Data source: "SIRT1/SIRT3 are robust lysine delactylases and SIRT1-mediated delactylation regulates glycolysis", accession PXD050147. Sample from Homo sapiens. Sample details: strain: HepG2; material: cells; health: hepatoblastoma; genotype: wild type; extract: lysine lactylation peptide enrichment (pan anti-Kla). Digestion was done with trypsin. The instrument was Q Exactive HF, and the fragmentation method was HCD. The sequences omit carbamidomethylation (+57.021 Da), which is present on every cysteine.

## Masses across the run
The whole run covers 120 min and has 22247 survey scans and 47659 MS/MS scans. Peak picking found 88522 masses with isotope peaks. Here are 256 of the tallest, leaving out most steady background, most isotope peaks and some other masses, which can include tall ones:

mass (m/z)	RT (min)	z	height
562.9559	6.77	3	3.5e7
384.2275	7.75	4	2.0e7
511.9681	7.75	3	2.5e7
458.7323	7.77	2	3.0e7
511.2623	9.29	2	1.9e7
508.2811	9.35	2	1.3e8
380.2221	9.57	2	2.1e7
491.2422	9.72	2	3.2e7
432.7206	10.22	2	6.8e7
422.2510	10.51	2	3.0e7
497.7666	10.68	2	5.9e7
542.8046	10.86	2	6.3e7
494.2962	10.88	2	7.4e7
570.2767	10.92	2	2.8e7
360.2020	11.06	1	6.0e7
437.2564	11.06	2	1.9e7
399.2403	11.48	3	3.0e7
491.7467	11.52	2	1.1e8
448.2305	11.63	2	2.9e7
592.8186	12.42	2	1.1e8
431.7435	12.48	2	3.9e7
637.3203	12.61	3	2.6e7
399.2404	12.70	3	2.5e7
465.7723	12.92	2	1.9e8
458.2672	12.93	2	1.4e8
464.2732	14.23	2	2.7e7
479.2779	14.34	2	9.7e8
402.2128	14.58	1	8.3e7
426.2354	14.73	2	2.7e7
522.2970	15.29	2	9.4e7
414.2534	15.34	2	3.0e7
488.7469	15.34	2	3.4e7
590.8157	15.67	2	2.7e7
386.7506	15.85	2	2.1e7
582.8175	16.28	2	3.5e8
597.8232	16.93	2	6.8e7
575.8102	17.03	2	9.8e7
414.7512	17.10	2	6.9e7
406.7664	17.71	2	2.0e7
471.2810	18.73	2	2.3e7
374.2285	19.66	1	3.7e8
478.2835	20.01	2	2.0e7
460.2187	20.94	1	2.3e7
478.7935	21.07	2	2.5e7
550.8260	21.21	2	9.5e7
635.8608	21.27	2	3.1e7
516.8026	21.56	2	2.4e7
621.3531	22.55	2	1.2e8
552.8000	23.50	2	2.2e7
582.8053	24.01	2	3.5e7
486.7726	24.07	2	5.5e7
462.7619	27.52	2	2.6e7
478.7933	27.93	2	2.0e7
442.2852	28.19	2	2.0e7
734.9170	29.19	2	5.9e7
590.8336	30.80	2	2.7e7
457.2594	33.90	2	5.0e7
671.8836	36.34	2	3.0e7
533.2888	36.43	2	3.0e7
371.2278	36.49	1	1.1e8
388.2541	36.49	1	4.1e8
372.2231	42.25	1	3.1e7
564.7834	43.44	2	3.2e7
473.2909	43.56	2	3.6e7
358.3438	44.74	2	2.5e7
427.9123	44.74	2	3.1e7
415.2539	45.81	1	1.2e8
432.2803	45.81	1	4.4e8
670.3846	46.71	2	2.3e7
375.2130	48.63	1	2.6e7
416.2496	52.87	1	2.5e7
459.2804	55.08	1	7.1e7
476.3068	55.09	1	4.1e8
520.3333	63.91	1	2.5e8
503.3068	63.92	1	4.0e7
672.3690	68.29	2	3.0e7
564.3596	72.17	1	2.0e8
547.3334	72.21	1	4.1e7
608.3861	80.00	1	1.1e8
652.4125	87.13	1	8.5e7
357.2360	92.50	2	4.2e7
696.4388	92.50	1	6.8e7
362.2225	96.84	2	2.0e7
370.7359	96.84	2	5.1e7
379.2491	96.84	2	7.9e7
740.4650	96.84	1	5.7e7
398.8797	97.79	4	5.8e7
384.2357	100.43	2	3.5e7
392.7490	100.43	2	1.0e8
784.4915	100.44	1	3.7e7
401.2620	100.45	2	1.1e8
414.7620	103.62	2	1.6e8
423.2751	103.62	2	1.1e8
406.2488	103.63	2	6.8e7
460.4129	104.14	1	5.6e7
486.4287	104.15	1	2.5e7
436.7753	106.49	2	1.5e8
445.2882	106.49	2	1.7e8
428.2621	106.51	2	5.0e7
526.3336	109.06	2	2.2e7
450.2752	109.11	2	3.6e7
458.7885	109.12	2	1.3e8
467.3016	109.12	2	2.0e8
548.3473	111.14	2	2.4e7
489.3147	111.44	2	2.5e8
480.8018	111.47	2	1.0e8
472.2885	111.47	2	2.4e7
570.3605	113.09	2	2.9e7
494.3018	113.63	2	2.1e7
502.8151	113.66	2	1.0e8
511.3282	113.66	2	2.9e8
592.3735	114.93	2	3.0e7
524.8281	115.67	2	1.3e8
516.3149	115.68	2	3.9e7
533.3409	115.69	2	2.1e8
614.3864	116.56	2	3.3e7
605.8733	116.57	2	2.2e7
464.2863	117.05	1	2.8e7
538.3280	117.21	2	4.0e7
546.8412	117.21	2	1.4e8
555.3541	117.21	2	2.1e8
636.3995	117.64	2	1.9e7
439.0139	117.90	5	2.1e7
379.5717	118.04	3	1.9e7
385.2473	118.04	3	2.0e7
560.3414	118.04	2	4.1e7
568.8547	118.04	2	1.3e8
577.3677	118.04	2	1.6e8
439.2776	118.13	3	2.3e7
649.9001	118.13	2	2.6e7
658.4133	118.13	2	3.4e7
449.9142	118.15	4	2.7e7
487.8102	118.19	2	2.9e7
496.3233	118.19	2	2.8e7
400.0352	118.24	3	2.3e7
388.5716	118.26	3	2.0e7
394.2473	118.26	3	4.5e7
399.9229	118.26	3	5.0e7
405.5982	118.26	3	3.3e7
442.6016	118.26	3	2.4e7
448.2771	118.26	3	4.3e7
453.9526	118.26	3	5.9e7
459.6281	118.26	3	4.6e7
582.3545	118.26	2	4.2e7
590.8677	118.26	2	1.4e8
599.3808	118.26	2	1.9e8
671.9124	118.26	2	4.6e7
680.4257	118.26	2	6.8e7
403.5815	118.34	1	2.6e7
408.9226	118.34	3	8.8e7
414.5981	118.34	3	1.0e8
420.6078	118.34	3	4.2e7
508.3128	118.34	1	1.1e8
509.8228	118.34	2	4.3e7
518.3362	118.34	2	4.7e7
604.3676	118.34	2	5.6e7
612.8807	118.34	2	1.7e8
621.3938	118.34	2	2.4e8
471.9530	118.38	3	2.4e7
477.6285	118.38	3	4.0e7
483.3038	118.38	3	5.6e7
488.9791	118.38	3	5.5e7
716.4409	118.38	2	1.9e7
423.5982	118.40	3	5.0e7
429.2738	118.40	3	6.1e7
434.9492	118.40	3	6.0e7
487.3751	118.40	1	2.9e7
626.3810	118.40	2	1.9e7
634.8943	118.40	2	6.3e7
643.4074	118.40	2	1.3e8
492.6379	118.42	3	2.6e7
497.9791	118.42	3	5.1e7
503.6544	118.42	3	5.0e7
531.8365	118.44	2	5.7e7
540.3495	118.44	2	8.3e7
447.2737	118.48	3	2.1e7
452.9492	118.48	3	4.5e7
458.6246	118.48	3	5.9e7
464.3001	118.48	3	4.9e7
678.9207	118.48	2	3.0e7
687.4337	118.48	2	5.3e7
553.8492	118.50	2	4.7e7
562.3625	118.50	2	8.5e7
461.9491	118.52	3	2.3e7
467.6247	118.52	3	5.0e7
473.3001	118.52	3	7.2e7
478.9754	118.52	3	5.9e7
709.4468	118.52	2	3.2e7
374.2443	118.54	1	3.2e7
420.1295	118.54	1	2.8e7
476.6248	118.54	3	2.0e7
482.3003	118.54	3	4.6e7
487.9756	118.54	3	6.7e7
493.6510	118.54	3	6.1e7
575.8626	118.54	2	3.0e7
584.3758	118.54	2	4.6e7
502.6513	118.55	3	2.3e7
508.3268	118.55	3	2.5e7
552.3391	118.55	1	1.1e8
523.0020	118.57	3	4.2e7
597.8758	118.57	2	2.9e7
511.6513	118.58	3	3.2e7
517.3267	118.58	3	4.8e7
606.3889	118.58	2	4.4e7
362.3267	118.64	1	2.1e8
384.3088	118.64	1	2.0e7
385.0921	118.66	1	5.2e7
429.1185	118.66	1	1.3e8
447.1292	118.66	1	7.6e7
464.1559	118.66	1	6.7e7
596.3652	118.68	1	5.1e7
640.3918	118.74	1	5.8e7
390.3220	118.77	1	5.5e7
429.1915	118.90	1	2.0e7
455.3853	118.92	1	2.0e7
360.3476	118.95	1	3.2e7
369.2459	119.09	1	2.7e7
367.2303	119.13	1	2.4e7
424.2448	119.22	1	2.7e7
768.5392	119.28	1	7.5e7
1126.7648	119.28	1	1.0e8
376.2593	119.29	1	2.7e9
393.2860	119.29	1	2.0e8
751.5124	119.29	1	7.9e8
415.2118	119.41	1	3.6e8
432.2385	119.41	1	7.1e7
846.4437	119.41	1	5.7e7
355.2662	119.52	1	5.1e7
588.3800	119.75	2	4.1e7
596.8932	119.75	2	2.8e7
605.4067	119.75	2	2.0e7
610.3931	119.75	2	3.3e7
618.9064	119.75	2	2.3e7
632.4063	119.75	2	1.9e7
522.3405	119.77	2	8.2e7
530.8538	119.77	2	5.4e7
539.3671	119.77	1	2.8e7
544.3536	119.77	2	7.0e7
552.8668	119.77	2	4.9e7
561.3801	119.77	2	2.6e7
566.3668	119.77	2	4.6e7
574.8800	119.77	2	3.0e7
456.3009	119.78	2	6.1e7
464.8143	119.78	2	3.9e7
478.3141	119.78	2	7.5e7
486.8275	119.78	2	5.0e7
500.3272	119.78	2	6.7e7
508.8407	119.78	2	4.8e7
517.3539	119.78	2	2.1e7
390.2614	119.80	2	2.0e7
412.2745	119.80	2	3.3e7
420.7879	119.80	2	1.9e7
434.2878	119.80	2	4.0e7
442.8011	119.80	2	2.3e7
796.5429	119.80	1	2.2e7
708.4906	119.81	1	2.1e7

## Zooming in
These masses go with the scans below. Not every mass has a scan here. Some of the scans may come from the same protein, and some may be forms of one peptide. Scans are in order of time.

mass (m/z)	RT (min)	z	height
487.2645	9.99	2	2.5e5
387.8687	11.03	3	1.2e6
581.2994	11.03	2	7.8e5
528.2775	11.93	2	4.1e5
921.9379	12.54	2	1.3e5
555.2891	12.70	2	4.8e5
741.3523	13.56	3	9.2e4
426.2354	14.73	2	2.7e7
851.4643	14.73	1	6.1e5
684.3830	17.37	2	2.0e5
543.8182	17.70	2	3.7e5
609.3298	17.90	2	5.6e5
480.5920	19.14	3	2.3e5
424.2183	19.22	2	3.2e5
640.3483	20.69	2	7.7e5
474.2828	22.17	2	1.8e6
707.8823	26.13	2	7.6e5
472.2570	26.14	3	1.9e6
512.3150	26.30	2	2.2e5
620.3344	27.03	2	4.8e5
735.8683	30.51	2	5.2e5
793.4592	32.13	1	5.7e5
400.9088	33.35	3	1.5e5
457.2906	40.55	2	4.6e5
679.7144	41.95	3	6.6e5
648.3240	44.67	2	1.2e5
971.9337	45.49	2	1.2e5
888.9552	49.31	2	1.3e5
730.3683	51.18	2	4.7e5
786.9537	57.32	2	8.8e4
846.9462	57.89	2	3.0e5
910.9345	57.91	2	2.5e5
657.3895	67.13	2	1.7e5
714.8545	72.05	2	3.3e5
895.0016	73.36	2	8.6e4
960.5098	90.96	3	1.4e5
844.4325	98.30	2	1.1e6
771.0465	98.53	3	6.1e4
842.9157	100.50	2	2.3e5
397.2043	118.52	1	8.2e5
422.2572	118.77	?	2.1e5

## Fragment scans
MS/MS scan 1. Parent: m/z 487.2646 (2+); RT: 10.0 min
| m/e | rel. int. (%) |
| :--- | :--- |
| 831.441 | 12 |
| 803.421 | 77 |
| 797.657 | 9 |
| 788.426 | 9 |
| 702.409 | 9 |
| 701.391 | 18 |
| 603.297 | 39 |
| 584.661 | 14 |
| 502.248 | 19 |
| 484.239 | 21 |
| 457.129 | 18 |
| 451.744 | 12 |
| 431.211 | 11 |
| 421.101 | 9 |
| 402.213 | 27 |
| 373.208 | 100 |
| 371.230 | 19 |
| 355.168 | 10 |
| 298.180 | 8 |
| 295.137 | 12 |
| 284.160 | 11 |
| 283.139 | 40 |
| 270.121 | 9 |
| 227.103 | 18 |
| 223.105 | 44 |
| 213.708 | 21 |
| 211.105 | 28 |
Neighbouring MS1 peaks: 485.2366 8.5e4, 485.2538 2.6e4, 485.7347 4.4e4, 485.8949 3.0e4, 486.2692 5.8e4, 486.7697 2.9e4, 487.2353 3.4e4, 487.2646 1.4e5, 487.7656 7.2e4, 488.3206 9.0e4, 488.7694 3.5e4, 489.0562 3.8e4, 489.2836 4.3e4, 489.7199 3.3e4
Top hit: AVK(lac)TEPEK
Estimated probability: 75%
Also possible: none found
Source protein: Calpastatin (CAST, P20810), if the peptide is right
Fragment matches: 227.10 [int EP], 371.23 [b3], 373.21 [y3], 402.21 [y6++], 431.21 [int K(lac)TE], 451.74 [y7++], 484.24 [y4-H2O], 502.25 [y4], 603.30 [y5], 803.42 [y6]

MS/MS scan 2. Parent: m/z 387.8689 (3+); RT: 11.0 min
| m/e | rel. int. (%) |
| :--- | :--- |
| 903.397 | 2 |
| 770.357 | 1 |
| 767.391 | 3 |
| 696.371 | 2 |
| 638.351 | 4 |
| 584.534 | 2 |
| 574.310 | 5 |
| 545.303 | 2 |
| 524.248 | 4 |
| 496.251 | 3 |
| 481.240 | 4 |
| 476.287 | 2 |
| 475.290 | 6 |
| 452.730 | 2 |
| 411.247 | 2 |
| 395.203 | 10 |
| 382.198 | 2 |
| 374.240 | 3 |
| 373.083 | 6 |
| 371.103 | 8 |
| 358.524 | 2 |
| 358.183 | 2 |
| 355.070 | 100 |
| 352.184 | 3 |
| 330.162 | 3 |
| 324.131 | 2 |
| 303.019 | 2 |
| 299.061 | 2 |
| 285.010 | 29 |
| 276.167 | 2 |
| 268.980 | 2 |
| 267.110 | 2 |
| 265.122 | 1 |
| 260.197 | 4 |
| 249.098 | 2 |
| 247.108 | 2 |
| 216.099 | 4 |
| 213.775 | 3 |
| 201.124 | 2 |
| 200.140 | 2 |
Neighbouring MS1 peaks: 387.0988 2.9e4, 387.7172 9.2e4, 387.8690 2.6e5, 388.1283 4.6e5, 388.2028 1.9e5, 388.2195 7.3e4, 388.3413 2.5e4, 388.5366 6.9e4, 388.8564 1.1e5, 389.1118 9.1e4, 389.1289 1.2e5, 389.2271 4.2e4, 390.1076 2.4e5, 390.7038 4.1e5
Top hit: K(lac)GHEYTNIK
Estimated probability: 90%
Also possible: none found
Source protein: Tyrosine-protein phosphatase non-receptor type 11 (PTPN11, Q06124)
Fragment matches: 260.20 [y2], 374.24 [y3], 382.20 [parent-NH3+++], 395.20 [b3], 452.73 [y7++], 475.29 [y4], 481.24 [y8++], 496.25 [a4], 524.25 [b4], 638.35 [y5], 767.39 [y6]

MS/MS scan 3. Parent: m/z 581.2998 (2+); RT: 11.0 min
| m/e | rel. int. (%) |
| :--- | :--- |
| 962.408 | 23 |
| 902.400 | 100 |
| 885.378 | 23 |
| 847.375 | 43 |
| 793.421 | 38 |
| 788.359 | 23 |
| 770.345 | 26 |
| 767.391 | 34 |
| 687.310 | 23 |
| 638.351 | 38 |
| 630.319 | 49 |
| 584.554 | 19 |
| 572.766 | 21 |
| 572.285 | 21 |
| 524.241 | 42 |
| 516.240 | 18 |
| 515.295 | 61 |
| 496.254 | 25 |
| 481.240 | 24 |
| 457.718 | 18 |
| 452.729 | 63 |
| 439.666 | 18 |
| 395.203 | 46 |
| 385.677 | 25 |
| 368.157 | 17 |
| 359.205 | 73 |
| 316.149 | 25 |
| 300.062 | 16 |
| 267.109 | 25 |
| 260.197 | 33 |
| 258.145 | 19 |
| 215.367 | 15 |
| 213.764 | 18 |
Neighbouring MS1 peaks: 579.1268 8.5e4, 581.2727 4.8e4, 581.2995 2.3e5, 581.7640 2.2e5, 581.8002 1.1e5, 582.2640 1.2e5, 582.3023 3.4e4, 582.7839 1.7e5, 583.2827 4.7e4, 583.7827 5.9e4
The same neutral mass as scan 2, at another charge and at about the same time. Recurring here: scan 2's b3, b4, y2, y5, y6, y7++ and y8++.
Top hit: K(lac)GHEYTNIK
Estimated probability: 90%
Also possible: none found
Source protein: Tyrosine-protein phosphatase non-receptor type 11 (PTPN11, Q06124)
Fragment matches: 258.15 [b2], 260.20 [y2], 267.11 [int HE], 385.68 [b6-H2O++], 395.20 [b3], 452.73 [y7++], 481.24 [y8++], 496.25 [a4], 524.24 [b4], 638.35 [y5], 687.31 [b5], 767.39 [y6], 770.35 [b6-H2O], 788.36 [b6], 885.38 [b7-NH3], 902.40 [b7]

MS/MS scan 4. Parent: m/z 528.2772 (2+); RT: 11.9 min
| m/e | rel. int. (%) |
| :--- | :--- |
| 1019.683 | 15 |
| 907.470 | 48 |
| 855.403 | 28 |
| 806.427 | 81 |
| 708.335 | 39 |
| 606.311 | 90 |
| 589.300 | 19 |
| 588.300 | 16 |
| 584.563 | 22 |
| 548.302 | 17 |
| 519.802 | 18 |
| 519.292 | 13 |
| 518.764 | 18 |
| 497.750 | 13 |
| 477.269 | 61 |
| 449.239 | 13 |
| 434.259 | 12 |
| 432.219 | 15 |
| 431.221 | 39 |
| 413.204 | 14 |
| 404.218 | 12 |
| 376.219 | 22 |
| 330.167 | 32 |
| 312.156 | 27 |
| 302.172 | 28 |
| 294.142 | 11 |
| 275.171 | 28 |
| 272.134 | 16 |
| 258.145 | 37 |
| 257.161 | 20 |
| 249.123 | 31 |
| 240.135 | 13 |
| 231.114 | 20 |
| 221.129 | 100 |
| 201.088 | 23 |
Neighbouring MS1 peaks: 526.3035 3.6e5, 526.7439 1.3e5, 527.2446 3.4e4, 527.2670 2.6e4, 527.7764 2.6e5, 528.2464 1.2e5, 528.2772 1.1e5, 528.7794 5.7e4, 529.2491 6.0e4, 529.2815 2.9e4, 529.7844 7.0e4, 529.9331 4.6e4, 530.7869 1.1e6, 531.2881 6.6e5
Top hit: FTK(lac)ETTQK with an M+1 precursor
Estimated probability: 90%
Also possible: none found
Source protein: Tripartite motif-containing protein 29 (TRIM29, Q14134)
Fragment matches: 221.13 [a2], 231.11 [b2-H2O], 249.12 [b2], 257.16 [y2-H2O], 258.15 [y2-NH3], 275.17 [y2], 302.17 [int TK(lac)], 312.16 [int K(lac)E-H2O], 330.17 [int K(lac)E], 376.22 [y3], 432.22 [b3-NH3], 449.24 [b3], 477.27 [y4], 518.76 [parent-H2O++], 588.30 [y5-H2O], 589.30 [y5-H2O isotope], 606.31 [y5], 806.43 [y6], 907.47 [y7]

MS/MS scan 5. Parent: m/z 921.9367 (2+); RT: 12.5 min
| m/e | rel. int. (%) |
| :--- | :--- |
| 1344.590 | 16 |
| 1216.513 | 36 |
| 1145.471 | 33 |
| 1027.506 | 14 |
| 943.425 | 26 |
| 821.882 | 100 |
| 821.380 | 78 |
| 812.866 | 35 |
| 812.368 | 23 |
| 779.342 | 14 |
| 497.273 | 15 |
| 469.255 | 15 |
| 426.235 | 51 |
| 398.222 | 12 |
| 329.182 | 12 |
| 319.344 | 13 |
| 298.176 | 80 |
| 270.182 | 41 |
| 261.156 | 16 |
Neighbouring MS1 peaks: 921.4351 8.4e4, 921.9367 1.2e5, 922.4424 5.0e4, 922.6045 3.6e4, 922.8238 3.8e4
Top hit: SLPK(lac)QASDTGSNDAHNK with an M+1 precursor
Estimated probability: 90%
Also possible: none found
Source protein: Calpastatin (CAST, P20810)
Fragment matches: 261.16 [y2], 270.18 [a3], 298.18 [b3], 329.18 [int K(lac)Q], 398.22 [y3], 426.24 [int PK(lac)Q], 469.26 [y4], 497.27 [int PK(lac)QA], 812.37 [y15-H2O++], 812.87 [y15-NH3++], 821.38 [y15++], 821.88 [y15++ isotope], 943.43 [y9], 1145.47 [y11], 1216.51 [y12], 1344.59 [y13]

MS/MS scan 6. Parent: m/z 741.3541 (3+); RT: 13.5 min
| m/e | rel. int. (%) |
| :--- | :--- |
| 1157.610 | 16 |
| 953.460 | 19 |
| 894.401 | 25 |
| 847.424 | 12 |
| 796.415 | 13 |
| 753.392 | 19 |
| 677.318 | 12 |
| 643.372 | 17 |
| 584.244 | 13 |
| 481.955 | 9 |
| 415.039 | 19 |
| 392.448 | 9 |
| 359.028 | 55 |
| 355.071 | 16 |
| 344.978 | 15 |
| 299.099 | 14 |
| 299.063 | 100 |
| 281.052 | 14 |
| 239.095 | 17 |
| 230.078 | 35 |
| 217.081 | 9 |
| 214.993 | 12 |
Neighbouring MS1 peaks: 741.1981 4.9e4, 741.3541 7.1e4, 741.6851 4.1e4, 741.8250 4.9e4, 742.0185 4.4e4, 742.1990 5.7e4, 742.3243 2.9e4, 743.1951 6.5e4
Top hit: DNSPDSTPNHPSQTTPAQK(lac)K
Estimated probability: 30%
Also possible: none found
Source protein: Ankyrin repeat domain-containing protein 12 (ANKRD12, Q6UB98), if the peptide is right
Fragment matches: 230.08 [b2], 299.10 [b3-H2O], 643.37 [y5], 753.39 [y13++], 847.42 [y15++], 953.46 [y17++], 1157.61 [y10]

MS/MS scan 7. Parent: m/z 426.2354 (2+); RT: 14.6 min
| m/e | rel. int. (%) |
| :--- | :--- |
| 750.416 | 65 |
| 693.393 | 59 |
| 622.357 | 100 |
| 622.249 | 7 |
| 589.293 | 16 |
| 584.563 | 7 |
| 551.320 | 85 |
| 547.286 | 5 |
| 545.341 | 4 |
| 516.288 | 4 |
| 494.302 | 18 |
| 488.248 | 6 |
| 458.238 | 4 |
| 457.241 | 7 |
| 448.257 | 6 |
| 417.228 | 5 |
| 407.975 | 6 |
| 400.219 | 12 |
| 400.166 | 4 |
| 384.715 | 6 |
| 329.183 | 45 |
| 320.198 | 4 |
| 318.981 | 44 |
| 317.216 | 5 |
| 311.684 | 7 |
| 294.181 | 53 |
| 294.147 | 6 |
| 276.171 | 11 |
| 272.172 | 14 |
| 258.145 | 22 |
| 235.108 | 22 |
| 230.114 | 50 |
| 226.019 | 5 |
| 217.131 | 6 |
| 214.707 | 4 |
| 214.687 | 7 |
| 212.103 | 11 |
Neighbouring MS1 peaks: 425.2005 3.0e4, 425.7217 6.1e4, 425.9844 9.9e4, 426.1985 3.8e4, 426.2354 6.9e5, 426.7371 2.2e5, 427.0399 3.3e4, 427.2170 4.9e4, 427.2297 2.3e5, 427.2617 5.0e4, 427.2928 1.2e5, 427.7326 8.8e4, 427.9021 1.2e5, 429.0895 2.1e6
Top hit: TGAAGK(lac)FK
Estimated probability: 90%
Also possible: none found
Source protein: Flap endonuclease 1 (FEN1, P39748)
Fragment matches: 212.10 [b3-H2O], 230.11 [b3], 258.15 [int GK(lac)], 276.17 [y2-H2O], 294.18 [y2], 311.68 [y5++], 329.18 [int AGK(lac)], 400.22 [int AAGK(lac)], 417.23 [parent-H2O++], 494.30 [y3], 551.32 [y4], 622.36 [y5], 693.39 [y6], 750.42 [y7]

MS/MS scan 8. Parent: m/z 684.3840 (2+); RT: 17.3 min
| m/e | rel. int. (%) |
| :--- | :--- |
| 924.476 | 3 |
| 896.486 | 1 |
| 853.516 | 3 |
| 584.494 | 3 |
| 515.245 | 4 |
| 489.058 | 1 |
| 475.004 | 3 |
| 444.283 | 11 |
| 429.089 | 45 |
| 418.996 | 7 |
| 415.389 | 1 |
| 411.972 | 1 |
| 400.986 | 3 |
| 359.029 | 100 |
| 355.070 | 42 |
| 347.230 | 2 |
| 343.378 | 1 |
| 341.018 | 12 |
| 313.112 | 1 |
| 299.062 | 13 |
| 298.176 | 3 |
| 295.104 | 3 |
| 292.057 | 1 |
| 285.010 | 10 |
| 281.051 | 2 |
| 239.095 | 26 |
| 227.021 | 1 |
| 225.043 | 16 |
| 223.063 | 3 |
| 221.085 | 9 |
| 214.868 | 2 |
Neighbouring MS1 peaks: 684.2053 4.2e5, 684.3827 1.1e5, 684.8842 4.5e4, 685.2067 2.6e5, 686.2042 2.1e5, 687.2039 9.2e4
Top hit: none found

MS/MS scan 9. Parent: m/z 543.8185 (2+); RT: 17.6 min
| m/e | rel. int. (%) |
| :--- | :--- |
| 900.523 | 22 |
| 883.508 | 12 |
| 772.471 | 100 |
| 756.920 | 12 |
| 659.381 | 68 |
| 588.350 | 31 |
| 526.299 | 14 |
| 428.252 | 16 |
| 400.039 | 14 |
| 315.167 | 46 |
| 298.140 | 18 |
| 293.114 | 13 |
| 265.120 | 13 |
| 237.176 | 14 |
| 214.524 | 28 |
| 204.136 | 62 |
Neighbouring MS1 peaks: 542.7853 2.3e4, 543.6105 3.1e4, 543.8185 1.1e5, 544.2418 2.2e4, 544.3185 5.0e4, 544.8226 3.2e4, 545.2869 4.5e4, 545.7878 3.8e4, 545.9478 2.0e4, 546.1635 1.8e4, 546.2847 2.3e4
Top hit: K(lac)NLKGVNGGK
Estimated probability: 40%
Also possible: none found
Source protein: Golgi-specific brefeldin A-resistance guanine nucleotide exchange factor 1 (GBF1, Q92538), if the peptide is right
Fragment matches: 204.14 [y2], 298.14 [b2-NH3], 315.17 [b2], 428.25 [b3], 659.38 [y7], 772.47 [y8], 883.51 [b8]

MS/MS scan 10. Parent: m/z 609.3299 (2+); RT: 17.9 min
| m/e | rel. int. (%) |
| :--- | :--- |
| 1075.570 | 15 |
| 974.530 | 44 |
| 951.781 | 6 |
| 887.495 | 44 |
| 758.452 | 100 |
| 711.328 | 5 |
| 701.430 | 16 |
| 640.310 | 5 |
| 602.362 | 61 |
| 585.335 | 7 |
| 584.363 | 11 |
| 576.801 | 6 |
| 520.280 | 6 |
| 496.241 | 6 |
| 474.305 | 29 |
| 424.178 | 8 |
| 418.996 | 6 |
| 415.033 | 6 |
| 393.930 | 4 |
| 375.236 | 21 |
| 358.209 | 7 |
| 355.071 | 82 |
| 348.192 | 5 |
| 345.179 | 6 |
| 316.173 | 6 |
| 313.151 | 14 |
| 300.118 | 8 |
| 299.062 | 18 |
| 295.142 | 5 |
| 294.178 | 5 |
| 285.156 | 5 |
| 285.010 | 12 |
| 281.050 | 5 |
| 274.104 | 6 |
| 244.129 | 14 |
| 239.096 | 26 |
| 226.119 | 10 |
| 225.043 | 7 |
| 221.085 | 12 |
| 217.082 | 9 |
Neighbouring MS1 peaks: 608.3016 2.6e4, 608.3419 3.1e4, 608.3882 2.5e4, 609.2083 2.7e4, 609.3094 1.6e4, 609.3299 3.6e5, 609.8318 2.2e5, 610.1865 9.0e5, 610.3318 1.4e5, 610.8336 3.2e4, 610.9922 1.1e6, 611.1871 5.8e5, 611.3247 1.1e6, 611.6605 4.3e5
Top hit: AATSEGVQVK(lac)R
Estimated probability: 90%
Also possible: none found
Source protein: Methyl-CpG-binding protein 2 (MECP2, P51608)
Fragment matches: 217.08 [int SE], 226.12 [b3-H2O], 244.13 [b3], 274.10 [int SEG], 285.16 [int GVQ], 313.15 [b4-H2O], 358.21 [y2-NH3], 375.24 [y2], 474.31 [y3], 585.34 [y4-NH3], 602.36 [y4], 701.43 [y5], 758.45 [y6], 887.50 [y7], 974.53 [y8], 1075.57 [y9]

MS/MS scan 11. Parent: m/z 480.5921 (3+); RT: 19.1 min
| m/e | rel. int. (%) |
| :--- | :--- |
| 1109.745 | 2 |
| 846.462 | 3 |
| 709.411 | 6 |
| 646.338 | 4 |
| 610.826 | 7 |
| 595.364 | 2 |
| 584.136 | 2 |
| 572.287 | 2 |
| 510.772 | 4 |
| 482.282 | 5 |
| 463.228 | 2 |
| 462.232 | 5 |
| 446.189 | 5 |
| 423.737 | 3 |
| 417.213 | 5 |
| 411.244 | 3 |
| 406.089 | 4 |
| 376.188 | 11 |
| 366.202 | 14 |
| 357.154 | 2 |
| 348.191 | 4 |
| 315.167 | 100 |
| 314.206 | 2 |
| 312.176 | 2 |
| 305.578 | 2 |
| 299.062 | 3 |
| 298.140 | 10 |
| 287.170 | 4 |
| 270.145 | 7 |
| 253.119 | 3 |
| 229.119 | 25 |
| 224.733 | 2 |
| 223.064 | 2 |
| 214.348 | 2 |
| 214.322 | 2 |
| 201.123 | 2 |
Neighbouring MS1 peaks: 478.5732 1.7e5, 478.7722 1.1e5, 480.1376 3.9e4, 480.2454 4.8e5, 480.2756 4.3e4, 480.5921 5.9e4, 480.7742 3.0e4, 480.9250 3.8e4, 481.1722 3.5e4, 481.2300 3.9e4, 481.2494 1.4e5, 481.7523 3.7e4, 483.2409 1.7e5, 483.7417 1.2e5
Top hit: AFK(lac)SSHNLAVHR with an M+1 precursor
Estimated probability: 40%
Also possible: none found
Source protein: E3 ubiquitin-protein ligase ZFP91 (ZFP91, Q96JP5), if the peptide is right
Fragment matches: 312.18 [y2], 411.24 [y3], 423.74 [y7++], 482.28 [y4], 510.77 [y9++], 595.36 [y5], 610.83 [y10++], 709.41 [y6], 846.46 [y7]

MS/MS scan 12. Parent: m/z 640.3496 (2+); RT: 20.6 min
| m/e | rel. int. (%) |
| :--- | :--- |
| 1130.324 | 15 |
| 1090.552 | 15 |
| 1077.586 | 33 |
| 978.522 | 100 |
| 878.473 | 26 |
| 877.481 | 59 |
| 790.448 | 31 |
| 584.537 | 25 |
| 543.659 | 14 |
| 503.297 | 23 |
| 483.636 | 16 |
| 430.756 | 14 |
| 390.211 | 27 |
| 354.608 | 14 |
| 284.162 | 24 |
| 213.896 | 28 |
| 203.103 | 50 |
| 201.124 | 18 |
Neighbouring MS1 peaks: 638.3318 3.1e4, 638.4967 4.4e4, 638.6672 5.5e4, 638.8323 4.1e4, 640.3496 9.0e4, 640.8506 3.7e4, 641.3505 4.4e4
Top hit: TTVTSSK(lac)ISQR
Estimated probability: 90%
Also possible: none found
Source protein: Polyhomeotic-like protein 3 (PHC3, Q8NDX5)
Fragment matches: 201.12 [int TV], 203.10 [b2], 284.16 [b3-H2O], 390.21 [y3], 503.30 [y4], 790.45 [y6], 877.48 [y7], 978.52 [y8], 1077.59 [y9]

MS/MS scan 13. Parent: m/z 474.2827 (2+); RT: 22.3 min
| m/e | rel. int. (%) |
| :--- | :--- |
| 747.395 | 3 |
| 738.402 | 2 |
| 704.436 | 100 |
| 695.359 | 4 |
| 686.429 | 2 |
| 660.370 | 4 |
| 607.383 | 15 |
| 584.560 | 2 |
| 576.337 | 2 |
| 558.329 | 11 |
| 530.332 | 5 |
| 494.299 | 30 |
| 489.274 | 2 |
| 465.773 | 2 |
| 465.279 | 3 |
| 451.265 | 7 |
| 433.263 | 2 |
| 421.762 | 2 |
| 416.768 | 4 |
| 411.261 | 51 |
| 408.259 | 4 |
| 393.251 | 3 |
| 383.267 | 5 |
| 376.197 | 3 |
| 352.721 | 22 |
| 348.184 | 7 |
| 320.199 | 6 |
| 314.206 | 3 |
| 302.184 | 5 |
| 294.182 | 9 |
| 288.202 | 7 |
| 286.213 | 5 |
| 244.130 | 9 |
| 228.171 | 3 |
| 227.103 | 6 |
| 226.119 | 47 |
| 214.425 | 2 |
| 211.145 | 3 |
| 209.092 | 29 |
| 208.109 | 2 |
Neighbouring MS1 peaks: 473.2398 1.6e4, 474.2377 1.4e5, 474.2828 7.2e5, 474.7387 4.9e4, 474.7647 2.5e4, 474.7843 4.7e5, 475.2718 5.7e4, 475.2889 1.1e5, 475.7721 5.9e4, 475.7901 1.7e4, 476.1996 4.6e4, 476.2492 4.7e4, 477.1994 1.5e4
Top hit: DKPLK(lac)FK
Estimated probability: 90%
Also possible: none found
Source protein: Methyl-CpG-binding protein 2 (MECP2, P51608)
Fragment matches: 211.15 [int PL], 226.12 [b2-H2O], 227.10 [b2-NH3], 244.13 [b2], 286.21 [int LK(lac)-CO], 294.18 [y2], 314.21 [int LK(lac)], 352.72 [y5++], 408.26 [y6-NH3++], 411.26 [int PLK(lac)], 416.77 [y6++], 465.28 [parent-H2O++], 465.77 [parent-NH3++], 494.30 [y3], 558.33 [int PLK(lac)F], 607.38 [y4], 704.44 [y5]

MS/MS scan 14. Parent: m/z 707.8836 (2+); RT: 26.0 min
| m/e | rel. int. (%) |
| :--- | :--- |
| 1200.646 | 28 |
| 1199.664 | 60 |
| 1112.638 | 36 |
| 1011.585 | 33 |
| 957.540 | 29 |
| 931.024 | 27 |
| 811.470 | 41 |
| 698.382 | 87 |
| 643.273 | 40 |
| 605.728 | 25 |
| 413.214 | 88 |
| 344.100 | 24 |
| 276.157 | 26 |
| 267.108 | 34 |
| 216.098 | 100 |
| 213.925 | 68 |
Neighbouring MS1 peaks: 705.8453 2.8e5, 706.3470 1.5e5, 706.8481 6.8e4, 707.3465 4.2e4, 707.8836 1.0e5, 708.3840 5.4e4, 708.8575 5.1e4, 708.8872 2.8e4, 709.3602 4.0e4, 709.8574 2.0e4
Top hit: SQSTK(lac)LSVVHEK
Estimated probability: 90%
Also possible: none found
Source protein: Calpastatin (CAST, P20810)
Fragment matches: 216.10 [b2], 267.11 [int HE], 276.16 [y2], 413.21 [y3], 698.38 [y6], 811.47 [y7], 1011.59 [y8], 1112.64 [y9], 1199.66 [y10]

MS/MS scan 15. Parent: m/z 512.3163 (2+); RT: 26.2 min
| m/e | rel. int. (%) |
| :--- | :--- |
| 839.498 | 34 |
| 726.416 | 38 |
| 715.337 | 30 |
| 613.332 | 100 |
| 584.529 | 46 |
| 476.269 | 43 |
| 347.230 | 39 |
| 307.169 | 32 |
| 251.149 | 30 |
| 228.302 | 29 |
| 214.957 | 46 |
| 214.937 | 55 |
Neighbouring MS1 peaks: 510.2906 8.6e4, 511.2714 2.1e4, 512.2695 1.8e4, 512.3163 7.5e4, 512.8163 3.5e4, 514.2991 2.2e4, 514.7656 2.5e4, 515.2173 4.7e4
Top hit: ALLIHEK(lac)K
Estimated probability: 75%
Also possible: ALLIHEKK(lac) [10%]
Source protein: General transcription factor IIE subunit 1 (GTF2E1, P29083)
Fragment matches for the leading candidate: 251.15 [int IH], 307.17 [y4++], 347.23 [y2], 476.27 [y3], 613.33 [y4], 726.42 [y5], 839.50 [y6]

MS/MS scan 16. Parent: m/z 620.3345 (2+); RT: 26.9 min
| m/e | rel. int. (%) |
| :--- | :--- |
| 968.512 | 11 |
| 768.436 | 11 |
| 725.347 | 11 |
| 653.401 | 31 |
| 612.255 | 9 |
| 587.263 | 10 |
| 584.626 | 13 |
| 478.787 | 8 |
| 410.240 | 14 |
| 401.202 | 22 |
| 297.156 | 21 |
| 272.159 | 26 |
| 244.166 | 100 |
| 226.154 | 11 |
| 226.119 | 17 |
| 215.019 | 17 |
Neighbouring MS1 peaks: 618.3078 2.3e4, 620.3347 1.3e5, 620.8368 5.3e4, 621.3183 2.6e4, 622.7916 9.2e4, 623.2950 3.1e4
Top hit: K(lac)AEADPQAIPK
Estimated probability: 90%
Also possible: none found
Source protein: Methyl-CpG-binding protein 2 (MECP2, P51608)
Fragment matches: 226.12 [int PQ], 226.15 [y2-H2O], 244.17 [y2], 272.16 [b2], 297.16 [int PQA], 401.20 [b3], 410.24 [int PQAI], 587.26 [b5], 653.40 [y6], 768.44 [y7], 968.51 [y9]

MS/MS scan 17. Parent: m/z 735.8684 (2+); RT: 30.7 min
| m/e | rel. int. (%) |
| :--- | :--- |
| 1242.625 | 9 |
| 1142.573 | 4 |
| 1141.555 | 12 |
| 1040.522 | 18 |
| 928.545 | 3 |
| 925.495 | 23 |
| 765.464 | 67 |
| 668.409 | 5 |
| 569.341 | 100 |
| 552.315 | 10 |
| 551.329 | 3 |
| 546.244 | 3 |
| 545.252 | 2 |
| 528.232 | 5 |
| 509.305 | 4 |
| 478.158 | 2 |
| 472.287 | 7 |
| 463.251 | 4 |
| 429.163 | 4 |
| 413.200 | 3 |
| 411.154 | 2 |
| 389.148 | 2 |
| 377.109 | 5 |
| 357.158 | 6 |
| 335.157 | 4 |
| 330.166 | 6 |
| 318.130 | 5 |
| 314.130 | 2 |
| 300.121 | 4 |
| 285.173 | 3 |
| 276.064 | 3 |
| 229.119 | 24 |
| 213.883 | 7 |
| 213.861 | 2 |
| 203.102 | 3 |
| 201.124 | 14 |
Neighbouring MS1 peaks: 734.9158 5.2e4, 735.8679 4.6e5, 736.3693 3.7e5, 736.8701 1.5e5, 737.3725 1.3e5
Top hit: VETTDCPVPPK(lac)R
Estimated probability: 90%
Also possible: none found
Source protein: Structural maintenance of chromosomes flexible hinge domain-containing protein 1 (SMCHD1, A6NHR9)
Fragment matches: 201.12 [a2], 203.10 [int TT], 229.12 [b2], 276.06 [int DC], 300.12 [int TTD-H2O], 318.13 [int TTD], 330.17 [b3], 357.16 [int CPV], 413.20 [b4-H2O], 463.25 [y7++], 472.29 [y3], 478.16 [int TTDC], 528.23 [b5-H2O], 546.24 [b5], 551.33 [y4-H2O], 552.32 [y4-NH3], 569.34 [y4], 668.41 [y5], 765.46 [y6], 925.50 [y7], 1040.52 [y8], 1141.56 [y9], 1242.63 [y10]

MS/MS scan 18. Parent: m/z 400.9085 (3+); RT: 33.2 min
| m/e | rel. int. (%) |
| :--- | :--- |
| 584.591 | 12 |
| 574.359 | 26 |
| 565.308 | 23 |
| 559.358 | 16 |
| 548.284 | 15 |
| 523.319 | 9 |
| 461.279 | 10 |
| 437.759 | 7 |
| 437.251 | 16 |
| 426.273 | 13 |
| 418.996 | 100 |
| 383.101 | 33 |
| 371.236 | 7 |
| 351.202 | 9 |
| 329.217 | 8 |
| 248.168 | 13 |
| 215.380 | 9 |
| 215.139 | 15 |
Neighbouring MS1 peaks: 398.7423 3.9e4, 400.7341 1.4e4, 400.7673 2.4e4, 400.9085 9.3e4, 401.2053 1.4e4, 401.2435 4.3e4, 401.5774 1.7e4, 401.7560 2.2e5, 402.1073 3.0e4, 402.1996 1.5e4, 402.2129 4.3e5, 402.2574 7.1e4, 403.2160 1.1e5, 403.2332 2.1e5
Top hit: K(lac)KPPIQYVR
Estimated probability: 55%
Also possible: KK(lac)PPIQYVR [35%]
Source protein: E3 ubiquitin-protein ligase ZFP91 (ZFP91, Q96JP5)
Fragment matches for the leading candidate: 329.22 [b2], 426.27 [b3], 437.25 [y3], 523.32 [b4], 548.28 [y4-NH3], 565.31 [y4]

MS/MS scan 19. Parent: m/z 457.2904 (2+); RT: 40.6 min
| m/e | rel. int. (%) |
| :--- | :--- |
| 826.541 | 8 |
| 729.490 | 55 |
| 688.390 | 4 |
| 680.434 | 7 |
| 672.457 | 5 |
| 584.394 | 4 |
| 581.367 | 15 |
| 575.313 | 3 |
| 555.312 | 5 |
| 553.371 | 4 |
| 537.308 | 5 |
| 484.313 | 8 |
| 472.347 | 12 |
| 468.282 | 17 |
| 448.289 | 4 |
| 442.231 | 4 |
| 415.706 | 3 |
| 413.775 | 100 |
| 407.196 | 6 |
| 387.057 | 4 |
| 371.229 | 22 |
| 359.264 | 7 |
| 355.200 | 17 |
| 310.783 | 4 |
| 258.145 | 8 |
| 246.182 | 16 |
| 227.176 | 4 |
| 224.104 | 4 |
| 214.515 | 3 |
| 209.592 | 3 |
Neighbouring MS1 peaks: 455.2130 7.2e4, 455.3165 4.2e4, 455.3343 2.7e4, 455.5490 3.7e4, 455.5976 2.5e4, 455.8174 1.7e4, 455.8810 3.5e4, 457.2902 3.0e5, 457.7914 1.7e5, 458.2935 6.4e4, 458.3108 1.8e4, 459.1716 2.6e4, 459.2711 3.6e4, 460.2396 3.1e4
Top hit: SPGK(lac)LLVK
Estimated probability: 90%
Also possible: none found
Source protein: Methyl-CpG-binding protein 2 (MECP2, P51608)
Fragment matches: 224.10 [b3-H2O], 227.18 [int LL], 246.18 [y2], 258.15 [int GK(lac)], 355.20 [int PGK(lac)], 359.26 [y3], 371.23 [int GK(lac)L], 413.78 [y7++], 442.23 [b4], 448.29 [parent-H2O++], 468.28 [int PGK(lac)L], 472.35 [y4], 484.31 [int GK(lac)LL], 537.31 [b5-H2O], 555.31 [b5], 581.37 [int PGK(lac)LL], 672.46 [y5], 680.43 [int PGK(lac)LLV], 729.49 [y6], 826.54 [y7]

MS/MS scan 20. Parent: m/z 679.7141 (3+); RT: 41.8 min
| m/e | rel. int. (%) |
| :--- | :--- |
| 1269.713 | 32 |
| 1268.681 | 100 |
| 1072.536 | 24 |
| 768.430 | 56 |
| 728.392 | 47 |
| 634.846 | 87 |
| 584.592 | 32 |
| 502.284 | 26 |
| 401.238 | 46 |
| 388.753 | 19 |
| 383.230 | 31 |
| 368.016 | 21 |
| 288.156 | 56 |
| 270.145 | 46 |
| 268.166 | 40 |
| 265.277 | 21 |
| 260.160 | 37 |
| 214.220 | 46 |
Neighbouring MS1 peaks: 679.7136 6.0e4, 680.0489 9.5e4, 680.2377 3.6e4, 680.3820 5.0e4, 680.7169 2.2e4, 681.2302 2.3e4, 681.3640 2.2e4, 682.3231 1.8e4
Top hit: K(lac)SLTPAVPVESKPDKPSGK
Estimated probability: 40%
Also possible: none found
Source protein: Calpastatin (CAST, P20810), if the peptide is right
Fragment matches: 260.16 [a2], 268.17 [int PAV], 270.15 [b2-H2O], 288.16 [b2], 383.23 [b3-H2O], 401.24 [b3], 502.28 [b4], 634.85 [y12++], 728.39 [y7], 768.43 [y15++], 1268.68 [y12]

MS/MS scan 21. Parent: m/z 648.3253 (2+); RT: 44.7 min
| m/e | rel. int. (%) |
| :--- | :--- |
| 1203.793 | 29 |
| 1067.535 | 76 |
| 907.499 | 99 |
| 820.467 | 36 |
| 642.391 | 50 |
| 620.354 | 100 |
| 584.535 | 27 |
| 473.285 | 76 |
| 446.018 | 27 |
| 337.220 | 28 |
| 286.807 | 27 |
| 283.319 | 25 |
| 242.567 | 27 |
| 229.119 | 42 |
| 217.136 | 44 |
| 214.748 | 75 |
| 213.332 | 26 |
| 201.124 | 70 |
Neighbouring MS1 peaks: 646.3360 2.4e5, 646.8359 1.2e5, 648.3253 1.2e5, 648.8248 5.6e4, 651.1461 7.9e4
Top hit: VECSK(lac)FGQIR
Estimated probability: 75%
Also possible: none found
Source protein: 17S U2 SnRNP complex component HTATSF1 (HTATSF1, O43719), if the peptide is right
Fragment matches: 201.12 [a2], 229.12 [b2], 473.29 [y4], 620.35 [y5], 820.47 [y6], 907.50 [y7], 1067.54 [y8]

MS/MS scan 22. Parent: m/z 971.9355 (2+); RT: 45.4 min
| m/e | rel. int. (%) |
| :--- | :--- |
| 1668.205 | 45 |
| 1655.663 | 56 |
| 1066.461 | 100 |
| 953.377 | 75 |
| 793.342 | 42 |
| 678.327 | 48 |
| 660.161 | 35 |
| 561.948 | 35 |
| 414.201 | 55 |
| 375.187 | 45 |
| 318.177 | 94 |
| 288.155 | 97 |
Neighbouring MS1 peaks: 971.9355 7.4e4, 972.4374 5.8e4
Top hit: SK(lac)SGSEEVLCDSCIGNK with an M+1 precursor
Estimated probability: 40%
Also possible: none found
Source protein: Tripartite motif-containing protein 29 (TRIM29, Q14134), if the peptide is right
Fragment matches: 288.16 [b2], 318.18 [y3], 375.19 [b3], 414.20 [b4-H2O], 678.33 [y6], 793.34 [y7], 953.38 [y8], 1066.46 [y9]

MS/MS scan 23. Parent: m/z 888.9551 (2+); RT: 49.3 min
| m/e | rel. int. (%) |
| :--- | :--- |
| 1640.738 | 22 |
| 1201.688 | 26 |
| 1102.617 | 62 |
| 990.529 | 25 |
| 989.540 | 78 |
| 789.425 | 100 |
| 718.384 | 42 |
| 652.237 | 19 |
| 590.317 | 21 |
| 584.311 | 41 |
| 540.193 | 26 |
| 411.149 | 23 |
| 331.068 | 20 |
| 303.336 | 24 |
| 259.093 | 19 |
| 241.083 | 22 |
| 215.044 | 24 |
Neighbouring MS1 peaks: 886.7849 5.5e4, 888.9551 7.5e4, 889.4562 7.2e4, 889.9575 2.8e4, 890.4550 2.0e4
Top hit: EESTEVLK(lac)AQSAGTVR
Estimated probability: 40%
Also possible: none found
Source protein: Calpastatin (CAST, P20810), if the peptide is right
Fragment matches: 241.08 [b2-H2O], 259.09 [b2], 590.32 [y6], 718.38 [y7], 789.43 [y8], 989.54 [y9], 1102.62 [y10], 1201.69 [y11]

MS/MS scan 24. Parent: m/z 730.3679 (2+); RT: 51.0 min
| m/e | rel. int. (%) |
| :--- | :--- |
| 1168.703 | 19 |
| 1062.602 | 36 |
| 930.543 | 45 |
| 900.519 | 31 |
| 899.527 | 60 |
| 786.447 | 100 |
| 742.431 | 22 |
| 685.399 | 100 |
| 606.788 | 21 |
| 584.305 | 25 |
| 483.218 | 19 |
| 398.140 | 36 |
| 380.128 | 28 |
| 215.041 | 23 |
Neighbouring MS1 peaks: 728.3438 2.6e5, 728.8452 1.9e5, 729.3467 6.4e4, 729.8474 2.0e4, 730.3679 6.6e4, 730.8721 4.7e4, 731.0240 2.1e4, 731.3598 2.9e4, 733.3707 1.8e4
Top hit: YSM(ox)YLTPK(lac)GGVR
Estimated probability: 40%
Also possible: none found
Source protein: Tripartite motif-containing protein 29 (TRIM29, Q14134), if the peptide is right
Fragment matches: 380.13 [b3-H2O], 398.14 [b3], 685.40 [y6], 786.45 [y7], 899.53 [y8], 1062.60 [y9]

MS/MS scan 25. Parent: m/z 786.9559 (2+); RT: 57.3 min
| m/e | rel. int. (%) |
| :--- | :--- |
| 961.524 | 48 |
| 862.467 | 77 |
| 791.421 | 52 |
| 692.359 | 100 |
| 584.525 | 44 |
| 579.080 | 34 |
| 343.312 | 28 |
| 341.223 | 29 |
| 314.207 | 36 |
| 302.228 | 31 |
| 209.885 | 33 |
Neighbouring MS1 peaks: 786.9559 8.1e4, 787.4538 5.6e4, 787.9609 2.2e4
Top hit: VLQATVVAVGSGSK(lac)GK
Estimated probability: 35%
Also possible: none found
Source protein: 10 kDa heat shock protein, mitochondrial (HSPE1, P61604), if the peptide is right
Fragment matches: 341.22 [b3], 692.36 [y7], 791.42 [y8], 862.47 [y9], 961.52 [y10]

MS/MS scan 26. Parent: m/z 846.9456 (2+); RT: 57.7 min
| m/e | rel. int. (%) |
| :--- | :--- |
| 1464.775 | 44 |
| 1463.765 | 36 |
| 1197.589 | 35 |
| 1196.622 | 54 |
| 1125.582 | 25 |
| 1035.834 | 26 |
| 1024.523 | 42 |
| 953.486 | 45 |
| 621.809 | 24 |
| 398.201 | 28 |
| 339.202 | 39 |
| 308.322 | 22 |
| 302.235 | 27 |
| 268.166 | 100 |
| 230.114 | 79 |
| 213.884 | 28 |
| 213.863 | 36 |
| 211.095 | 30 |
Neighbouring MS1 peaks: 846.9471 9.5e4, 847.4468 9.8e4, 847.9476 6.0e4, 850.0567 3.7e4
Top hit: TQPAVATAATAAEK(lac)YK
Estimated probability: 35%
Also possible: none found
Source protein: Methyl-CpG-binding protein 2 (MECP2, P51608), if the peptide is right
Fragment matches: 230.11 [b2], 268.17 [int PAV], 339.20 [int PAVA], 398.20 [b4], 953.49 [y8], 1024.52 [y9], 1125.58 [y10], 1196.62 [y11], 1463.77 [y14], 1464.78 [y14 isotope]

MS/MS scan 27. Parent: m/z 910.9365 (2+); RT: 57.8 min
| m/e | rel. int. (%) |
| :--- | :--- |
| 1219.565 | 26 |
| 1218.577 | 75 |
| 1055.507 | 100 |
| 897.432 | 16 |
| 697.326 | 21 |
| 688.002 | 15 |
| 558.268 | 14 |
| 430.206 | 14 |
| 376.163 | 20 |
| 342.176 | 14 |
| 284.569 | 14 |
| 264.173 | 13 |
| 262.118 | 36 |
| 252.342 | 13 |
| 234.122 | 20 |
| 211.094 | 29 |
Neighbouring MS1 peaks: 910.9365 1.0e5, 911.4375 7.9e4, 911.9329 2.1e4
Top hit: NFNNLYGTK(lac)GNYTSR
Estimated probability: 40%
Also possible: none found
Source protein: Tripartite motif-containing protein 29 (TRIM29, Q14134), if the peptide is right
Fragment matches: 234.12 [a2], 262.12 [b2], 342.18 [int NNL], 376.16 [b3], 697.33 [y6], 897.43 [y7], 1055.51 [y9], 1218.58 [y10]

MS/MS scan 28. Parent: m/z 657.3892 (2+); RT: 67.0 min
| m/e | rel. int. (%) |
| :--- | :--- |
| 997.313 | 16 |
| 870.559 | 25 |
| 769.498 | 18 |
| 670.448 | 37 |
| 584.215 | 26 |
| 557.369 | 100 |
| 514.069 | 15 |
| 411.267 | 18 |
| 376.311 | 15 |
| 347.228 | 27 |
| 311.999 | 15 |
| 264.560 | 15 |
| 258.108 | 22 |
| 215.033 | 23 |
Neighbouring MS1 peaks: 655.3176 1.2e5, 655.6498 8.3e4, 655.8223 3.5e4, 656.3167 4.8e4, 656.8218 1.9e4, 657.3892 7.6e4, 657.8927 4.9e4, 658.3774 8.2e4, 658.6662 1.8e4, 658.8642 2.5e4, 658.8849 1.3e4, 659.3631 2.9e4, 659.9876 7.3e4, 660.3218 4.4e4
Top hit: SVQETVLPIK(lac)K
Estimated probability: 35%
Also possible: SVQETVLPIKK(lac) [5%]
Source protein: Methyl-CpG-binding protein 2 (MECP2, P51608), if the peptide is right
Fragment matches for the leading candidate: 258.11 [int QE], 347.23 [y2], 557.37 [y4], 670.45 [y5], 870.56 [y7]

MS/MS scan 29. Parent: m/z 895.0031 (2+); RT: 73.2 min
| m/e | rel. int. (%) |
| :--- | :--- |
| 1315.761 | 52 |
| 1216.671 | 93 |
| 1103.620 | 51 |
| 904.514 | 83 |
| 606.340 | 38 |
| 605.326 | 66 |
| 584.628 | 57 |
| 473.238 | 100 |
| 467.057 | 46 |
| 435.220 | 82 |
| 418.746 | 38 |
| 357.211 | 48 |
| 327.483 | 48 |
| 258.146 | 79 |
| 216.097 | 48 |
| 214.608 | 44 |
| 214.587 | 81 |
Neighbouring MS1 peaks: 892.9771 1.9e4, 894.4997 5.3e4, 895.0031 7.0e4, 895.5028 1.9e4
Top hit: SQGK(lac)VLQATVVAVGSGSK with an M+1 precursor
Estimated probability: 40%
Also possible: none found
Source protein: 10 kDa heat shock protein, mitochondrial (HSPE1, P61604), if the peptide is right
Fragment matches: 216.10 [b2], 258.15 [int GK(lac)], 357.21 [int GK(lac)V], 435.22 [y5], 473.24 [b4], 605.33 [y7], 904.51 [y10], 1103.62 [y12], 1216.67 [y13], 1315.76 [y14]

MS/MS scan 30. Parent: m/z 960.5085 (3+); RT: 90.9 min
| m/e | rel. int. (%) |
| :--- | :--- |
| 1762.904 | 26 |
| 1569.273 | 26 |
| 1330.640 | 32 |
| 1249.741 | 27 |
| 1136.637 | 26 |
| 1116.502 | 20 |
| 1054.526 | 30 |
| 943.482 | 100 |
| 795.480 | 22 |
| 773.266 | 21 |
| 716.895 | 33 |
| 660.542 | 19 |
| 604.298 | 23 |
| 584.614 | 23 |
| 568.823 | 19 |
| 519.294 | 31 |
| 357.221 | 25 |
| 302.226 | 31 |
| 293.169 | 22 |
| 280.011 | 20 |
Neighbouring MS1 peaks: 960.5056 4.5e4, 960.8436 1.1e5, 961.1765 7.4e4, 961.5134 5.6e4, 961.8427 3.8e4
Top hit: K(lac)RPLLDNQVINSVCVQPELQNNTK
Estimated probability: 35%
Also possible: none found
Source protein: Polyhomeotic-like protein 3 (PHC3, Q8NDX5), if the peptide is right
Fragment matches: 357.22 [b2], 519.29 [b8++], 568.82 [b9++], 604.30 [y5], 716.90 [b12-H2O++], 795.48 [b6], 943.48 [y8], 1054.53 [y9-NH3], 1136.64 [b9], 1249.74 [b10], 1330.64 [y11]

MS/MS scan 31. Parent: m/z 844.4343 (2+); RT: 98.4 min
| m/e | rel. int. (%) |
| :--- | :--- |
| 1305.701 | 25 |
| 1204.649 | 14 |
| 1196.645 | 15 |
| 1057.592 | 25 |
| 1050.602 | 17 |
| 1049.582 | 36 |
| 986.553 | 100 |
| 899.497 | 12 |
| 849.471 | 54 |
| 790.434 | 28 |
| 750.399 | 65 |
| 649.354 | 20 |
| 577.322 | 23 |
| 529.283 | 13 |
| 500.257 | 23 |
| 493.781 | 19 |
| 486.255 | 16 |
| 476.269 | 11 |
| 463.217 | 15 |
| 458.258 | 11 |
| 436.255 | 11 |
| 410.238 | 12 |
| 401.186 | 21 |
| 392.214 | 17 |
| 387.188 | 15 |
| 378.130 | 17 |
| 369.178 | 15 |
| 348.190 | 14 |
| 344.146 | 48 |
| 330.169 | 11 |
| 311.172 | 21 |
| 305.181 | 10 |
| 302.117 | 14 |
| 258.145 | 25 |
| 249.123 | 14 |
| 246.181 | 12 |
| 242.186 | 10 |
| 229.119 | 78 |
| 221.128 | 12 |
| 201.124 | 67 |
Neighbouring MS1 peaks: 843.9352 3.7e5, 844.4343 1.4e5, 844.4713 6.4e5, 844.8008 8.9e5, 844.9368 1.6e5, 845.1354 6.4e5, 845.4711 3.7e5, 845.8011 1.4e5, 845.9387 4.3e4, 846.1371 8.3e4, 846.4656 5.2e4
Top hit: LDDFFK(lac)VTGSLSSAK with an M+1 precursor
Estimated probability: 90%
Also possible: none found
Source protein: Flap endonuclease 1 (FEN1, P39748)
Fragment matches: 201.12 [a2], 229.12 [b2], 258.15 [int VTG], 305.18 [y3], 344.15 [b3], 348.19 [int FK(lac)], 378.13 [int DDF], 392.21 [y4], 458.26 [int K(lac)VTG], 649.35 [y7], 750.40 [y8], 849.47 [y9], 1049.58 [y10], 1196.65 [y11]

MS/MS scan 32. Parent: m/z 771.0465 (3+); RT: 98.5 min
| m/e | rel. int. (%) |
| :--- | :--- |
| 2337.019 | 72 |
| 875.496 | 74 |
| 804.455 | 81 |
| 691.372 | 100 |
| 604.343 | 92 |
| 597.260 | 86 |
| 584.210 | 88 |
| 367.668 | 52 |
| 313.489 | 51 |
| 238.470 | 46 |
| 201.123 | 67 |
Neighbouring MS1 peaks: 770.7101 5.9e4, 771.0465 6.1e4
Top hit: VEK(lac)DTM(ox)SDQALEALSASLGTR with an M+1 precursor
Estimated probability: 40%
Also possible: none found
Source protein: Calpastatin (CAST, P20810), if the peptide is right
Fragment matches: 201.12 [a2], 597.26 [b10++], 604.34 [y6], 691.37 [y7], 804.46 [y8], 875.50 [y9]

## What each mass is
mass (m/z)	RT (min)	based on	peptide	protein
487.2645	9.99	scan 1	AVK(lac)TEPEK (uncertain)	CAST, if the peptide is right
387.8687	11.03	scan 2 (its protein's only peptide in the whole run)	K(lac)GHEYTNIK	PTPN11 (rests on one peptide)
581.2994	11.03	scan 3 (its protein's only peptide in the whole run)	K(lac)GHEYTNIK	PTPN11 (rests on one peptide)
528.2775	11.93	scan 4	FTK(lac)ETTQK with an M+1 precursor	TRIM29
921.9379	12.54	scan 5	SLPK(lac)QASDTGSNDAHNK with an M+1 precursor	CAST
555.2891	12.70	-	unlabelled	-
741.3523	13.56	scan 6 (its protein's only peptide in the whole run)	DNSPDSTPNHPSQTTPAQK(lac)K (only a guess)	ANKRD12, if the peptide is right (rests on one peptide)
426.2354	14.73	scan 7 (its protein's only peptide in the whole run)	TGAAGK(lac)FK	FEN1 (rests on one peptide)
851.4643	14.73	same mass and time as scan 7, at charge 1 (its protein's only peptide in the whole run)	TGAAGK(lac)FK	FEN1 (rests on one peptide)
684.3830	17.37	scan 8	unlabelled	-
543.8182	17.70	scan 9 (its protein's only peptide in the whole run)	K(lac)NLKGVNGGK (only a guess)	GBF1, if the peptide is right (rests on one peptide)
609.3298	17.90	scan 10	AATSEGVQVK(lac)R	MECP2
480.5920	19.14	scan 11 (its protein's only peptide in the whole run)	AFK(lac)SSHNLAVHR with an M+1 precursor (only a guess)	ZFP91, if the peptide is right (rests on one peptide)
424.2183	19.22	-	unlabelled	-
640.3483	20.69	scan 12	TTVTSSK(lac)ISQR	PHC3
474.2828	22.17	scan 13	DKPLK(lac)FK	MECP2
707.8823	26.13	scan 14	SQSTK(lac)LSVVHEK	CAST
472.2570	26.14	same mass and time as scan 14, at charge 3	SQSTK(lac)LSVVHEK	CAST
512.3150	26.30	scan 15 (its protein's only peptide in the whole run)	ALLIHEK(lac)K (site uncertain)	GTF2E1 (rests on one peptide)
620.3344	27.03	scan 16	K(lac)AEADPQAIPK	MECP2
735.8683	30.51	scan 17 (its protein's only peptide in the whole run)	VETTDCPVPPK(lac)R	SMCHD1 (rests on one peptide)
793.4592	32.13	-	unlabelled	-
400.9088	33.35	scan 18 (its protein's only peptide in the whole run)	K(lac)KPPIQYVR (site uncertain)	ZFP91 (rests on one peptide)
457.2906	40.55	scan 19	SPGK(lac)LLVK	MECP2
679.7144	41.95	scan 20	K(lac)SLTPAVPVESKPDKPSGK (only a guess)	CAST, if the peptide is right
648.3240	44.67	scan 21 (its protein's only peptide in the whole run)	VECSK(lac)FGQIR (uncertain)	HTATSF1, if the peptide is right (rests on one peptide)
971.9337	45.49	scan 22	SK(lac)SGSEEVLCDSCIGNK with an M+1 precursor (only a guess)	TRIM29, if the peptide is right
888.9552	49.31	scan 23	EESTEVLK(lac)AQSAGTVR (only a guess)	CAST, if the peptide is right
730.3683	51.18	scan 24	YSM(ox)YLTPK(lac)GGVR (only a guess)	TRIM29, if the peptide is right
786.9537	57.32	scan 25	VLQATVVAVGSGSK(lac)GK (only a guess)	HSPE1, if the peptide is right
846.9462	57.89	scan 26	TQPAVATAATAAEK(lac)YK (only a guess)	MECP2, if the peptide is right
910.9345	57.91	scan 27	NFNNLYGTK(lac)GNYTSR (only a guess)	TRIM29, if the peptide is right
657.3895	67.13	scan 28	SVQETVLPIK(lac)K (only a guess)	MECP2, if the peptide is right
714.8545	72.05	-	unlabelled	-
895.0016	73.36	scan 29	SQGK(lac)VLQATVVAVGSGSK with an M+1 precursor (only a guess)	HSPE1, if the peptide is right
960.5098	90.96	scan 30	K(lac)RPLLDNQVINSVCVQPELQNNTK (only a guess)	PHC3, if the peptide is right
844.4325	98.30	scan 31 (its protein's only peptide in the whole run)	LDDFFK(lac)VTGSLSSAK with an M+1 precursor	FEN1 (rests on one peptide)
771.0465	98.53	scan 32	VEK(lac)DTM(ox)SDQALEALSASLGTR with an M+1 precursor (only a guess)	CAST, if the peptide is right
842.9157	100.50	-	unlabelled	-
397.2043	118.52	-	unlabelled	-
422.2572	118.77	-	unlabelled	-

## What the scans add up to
- Scans 5 and 14: 2 peptides of Calpastatin (CAST, P20810). These scans cover residues 39-50 and 65-81 of its 708 residues. Scans 1, 20, 23 and 32 may belong here too.
- Scans 7 and 31: 2 peptides of Flap endonuclease 1 (FEN1, P39748). These scans cover residues 340-354 and 370-377 of its 380 residues.
- Scans 10, 13, 16 and 19: 4 peptides of Methyl-CpG-binding protein 2 (MECP2, P51608). These scans cover residues 23-29, 201-211, 216-223 and 256-266 of its 486 residues. Scans 26 and 28 may belong here too.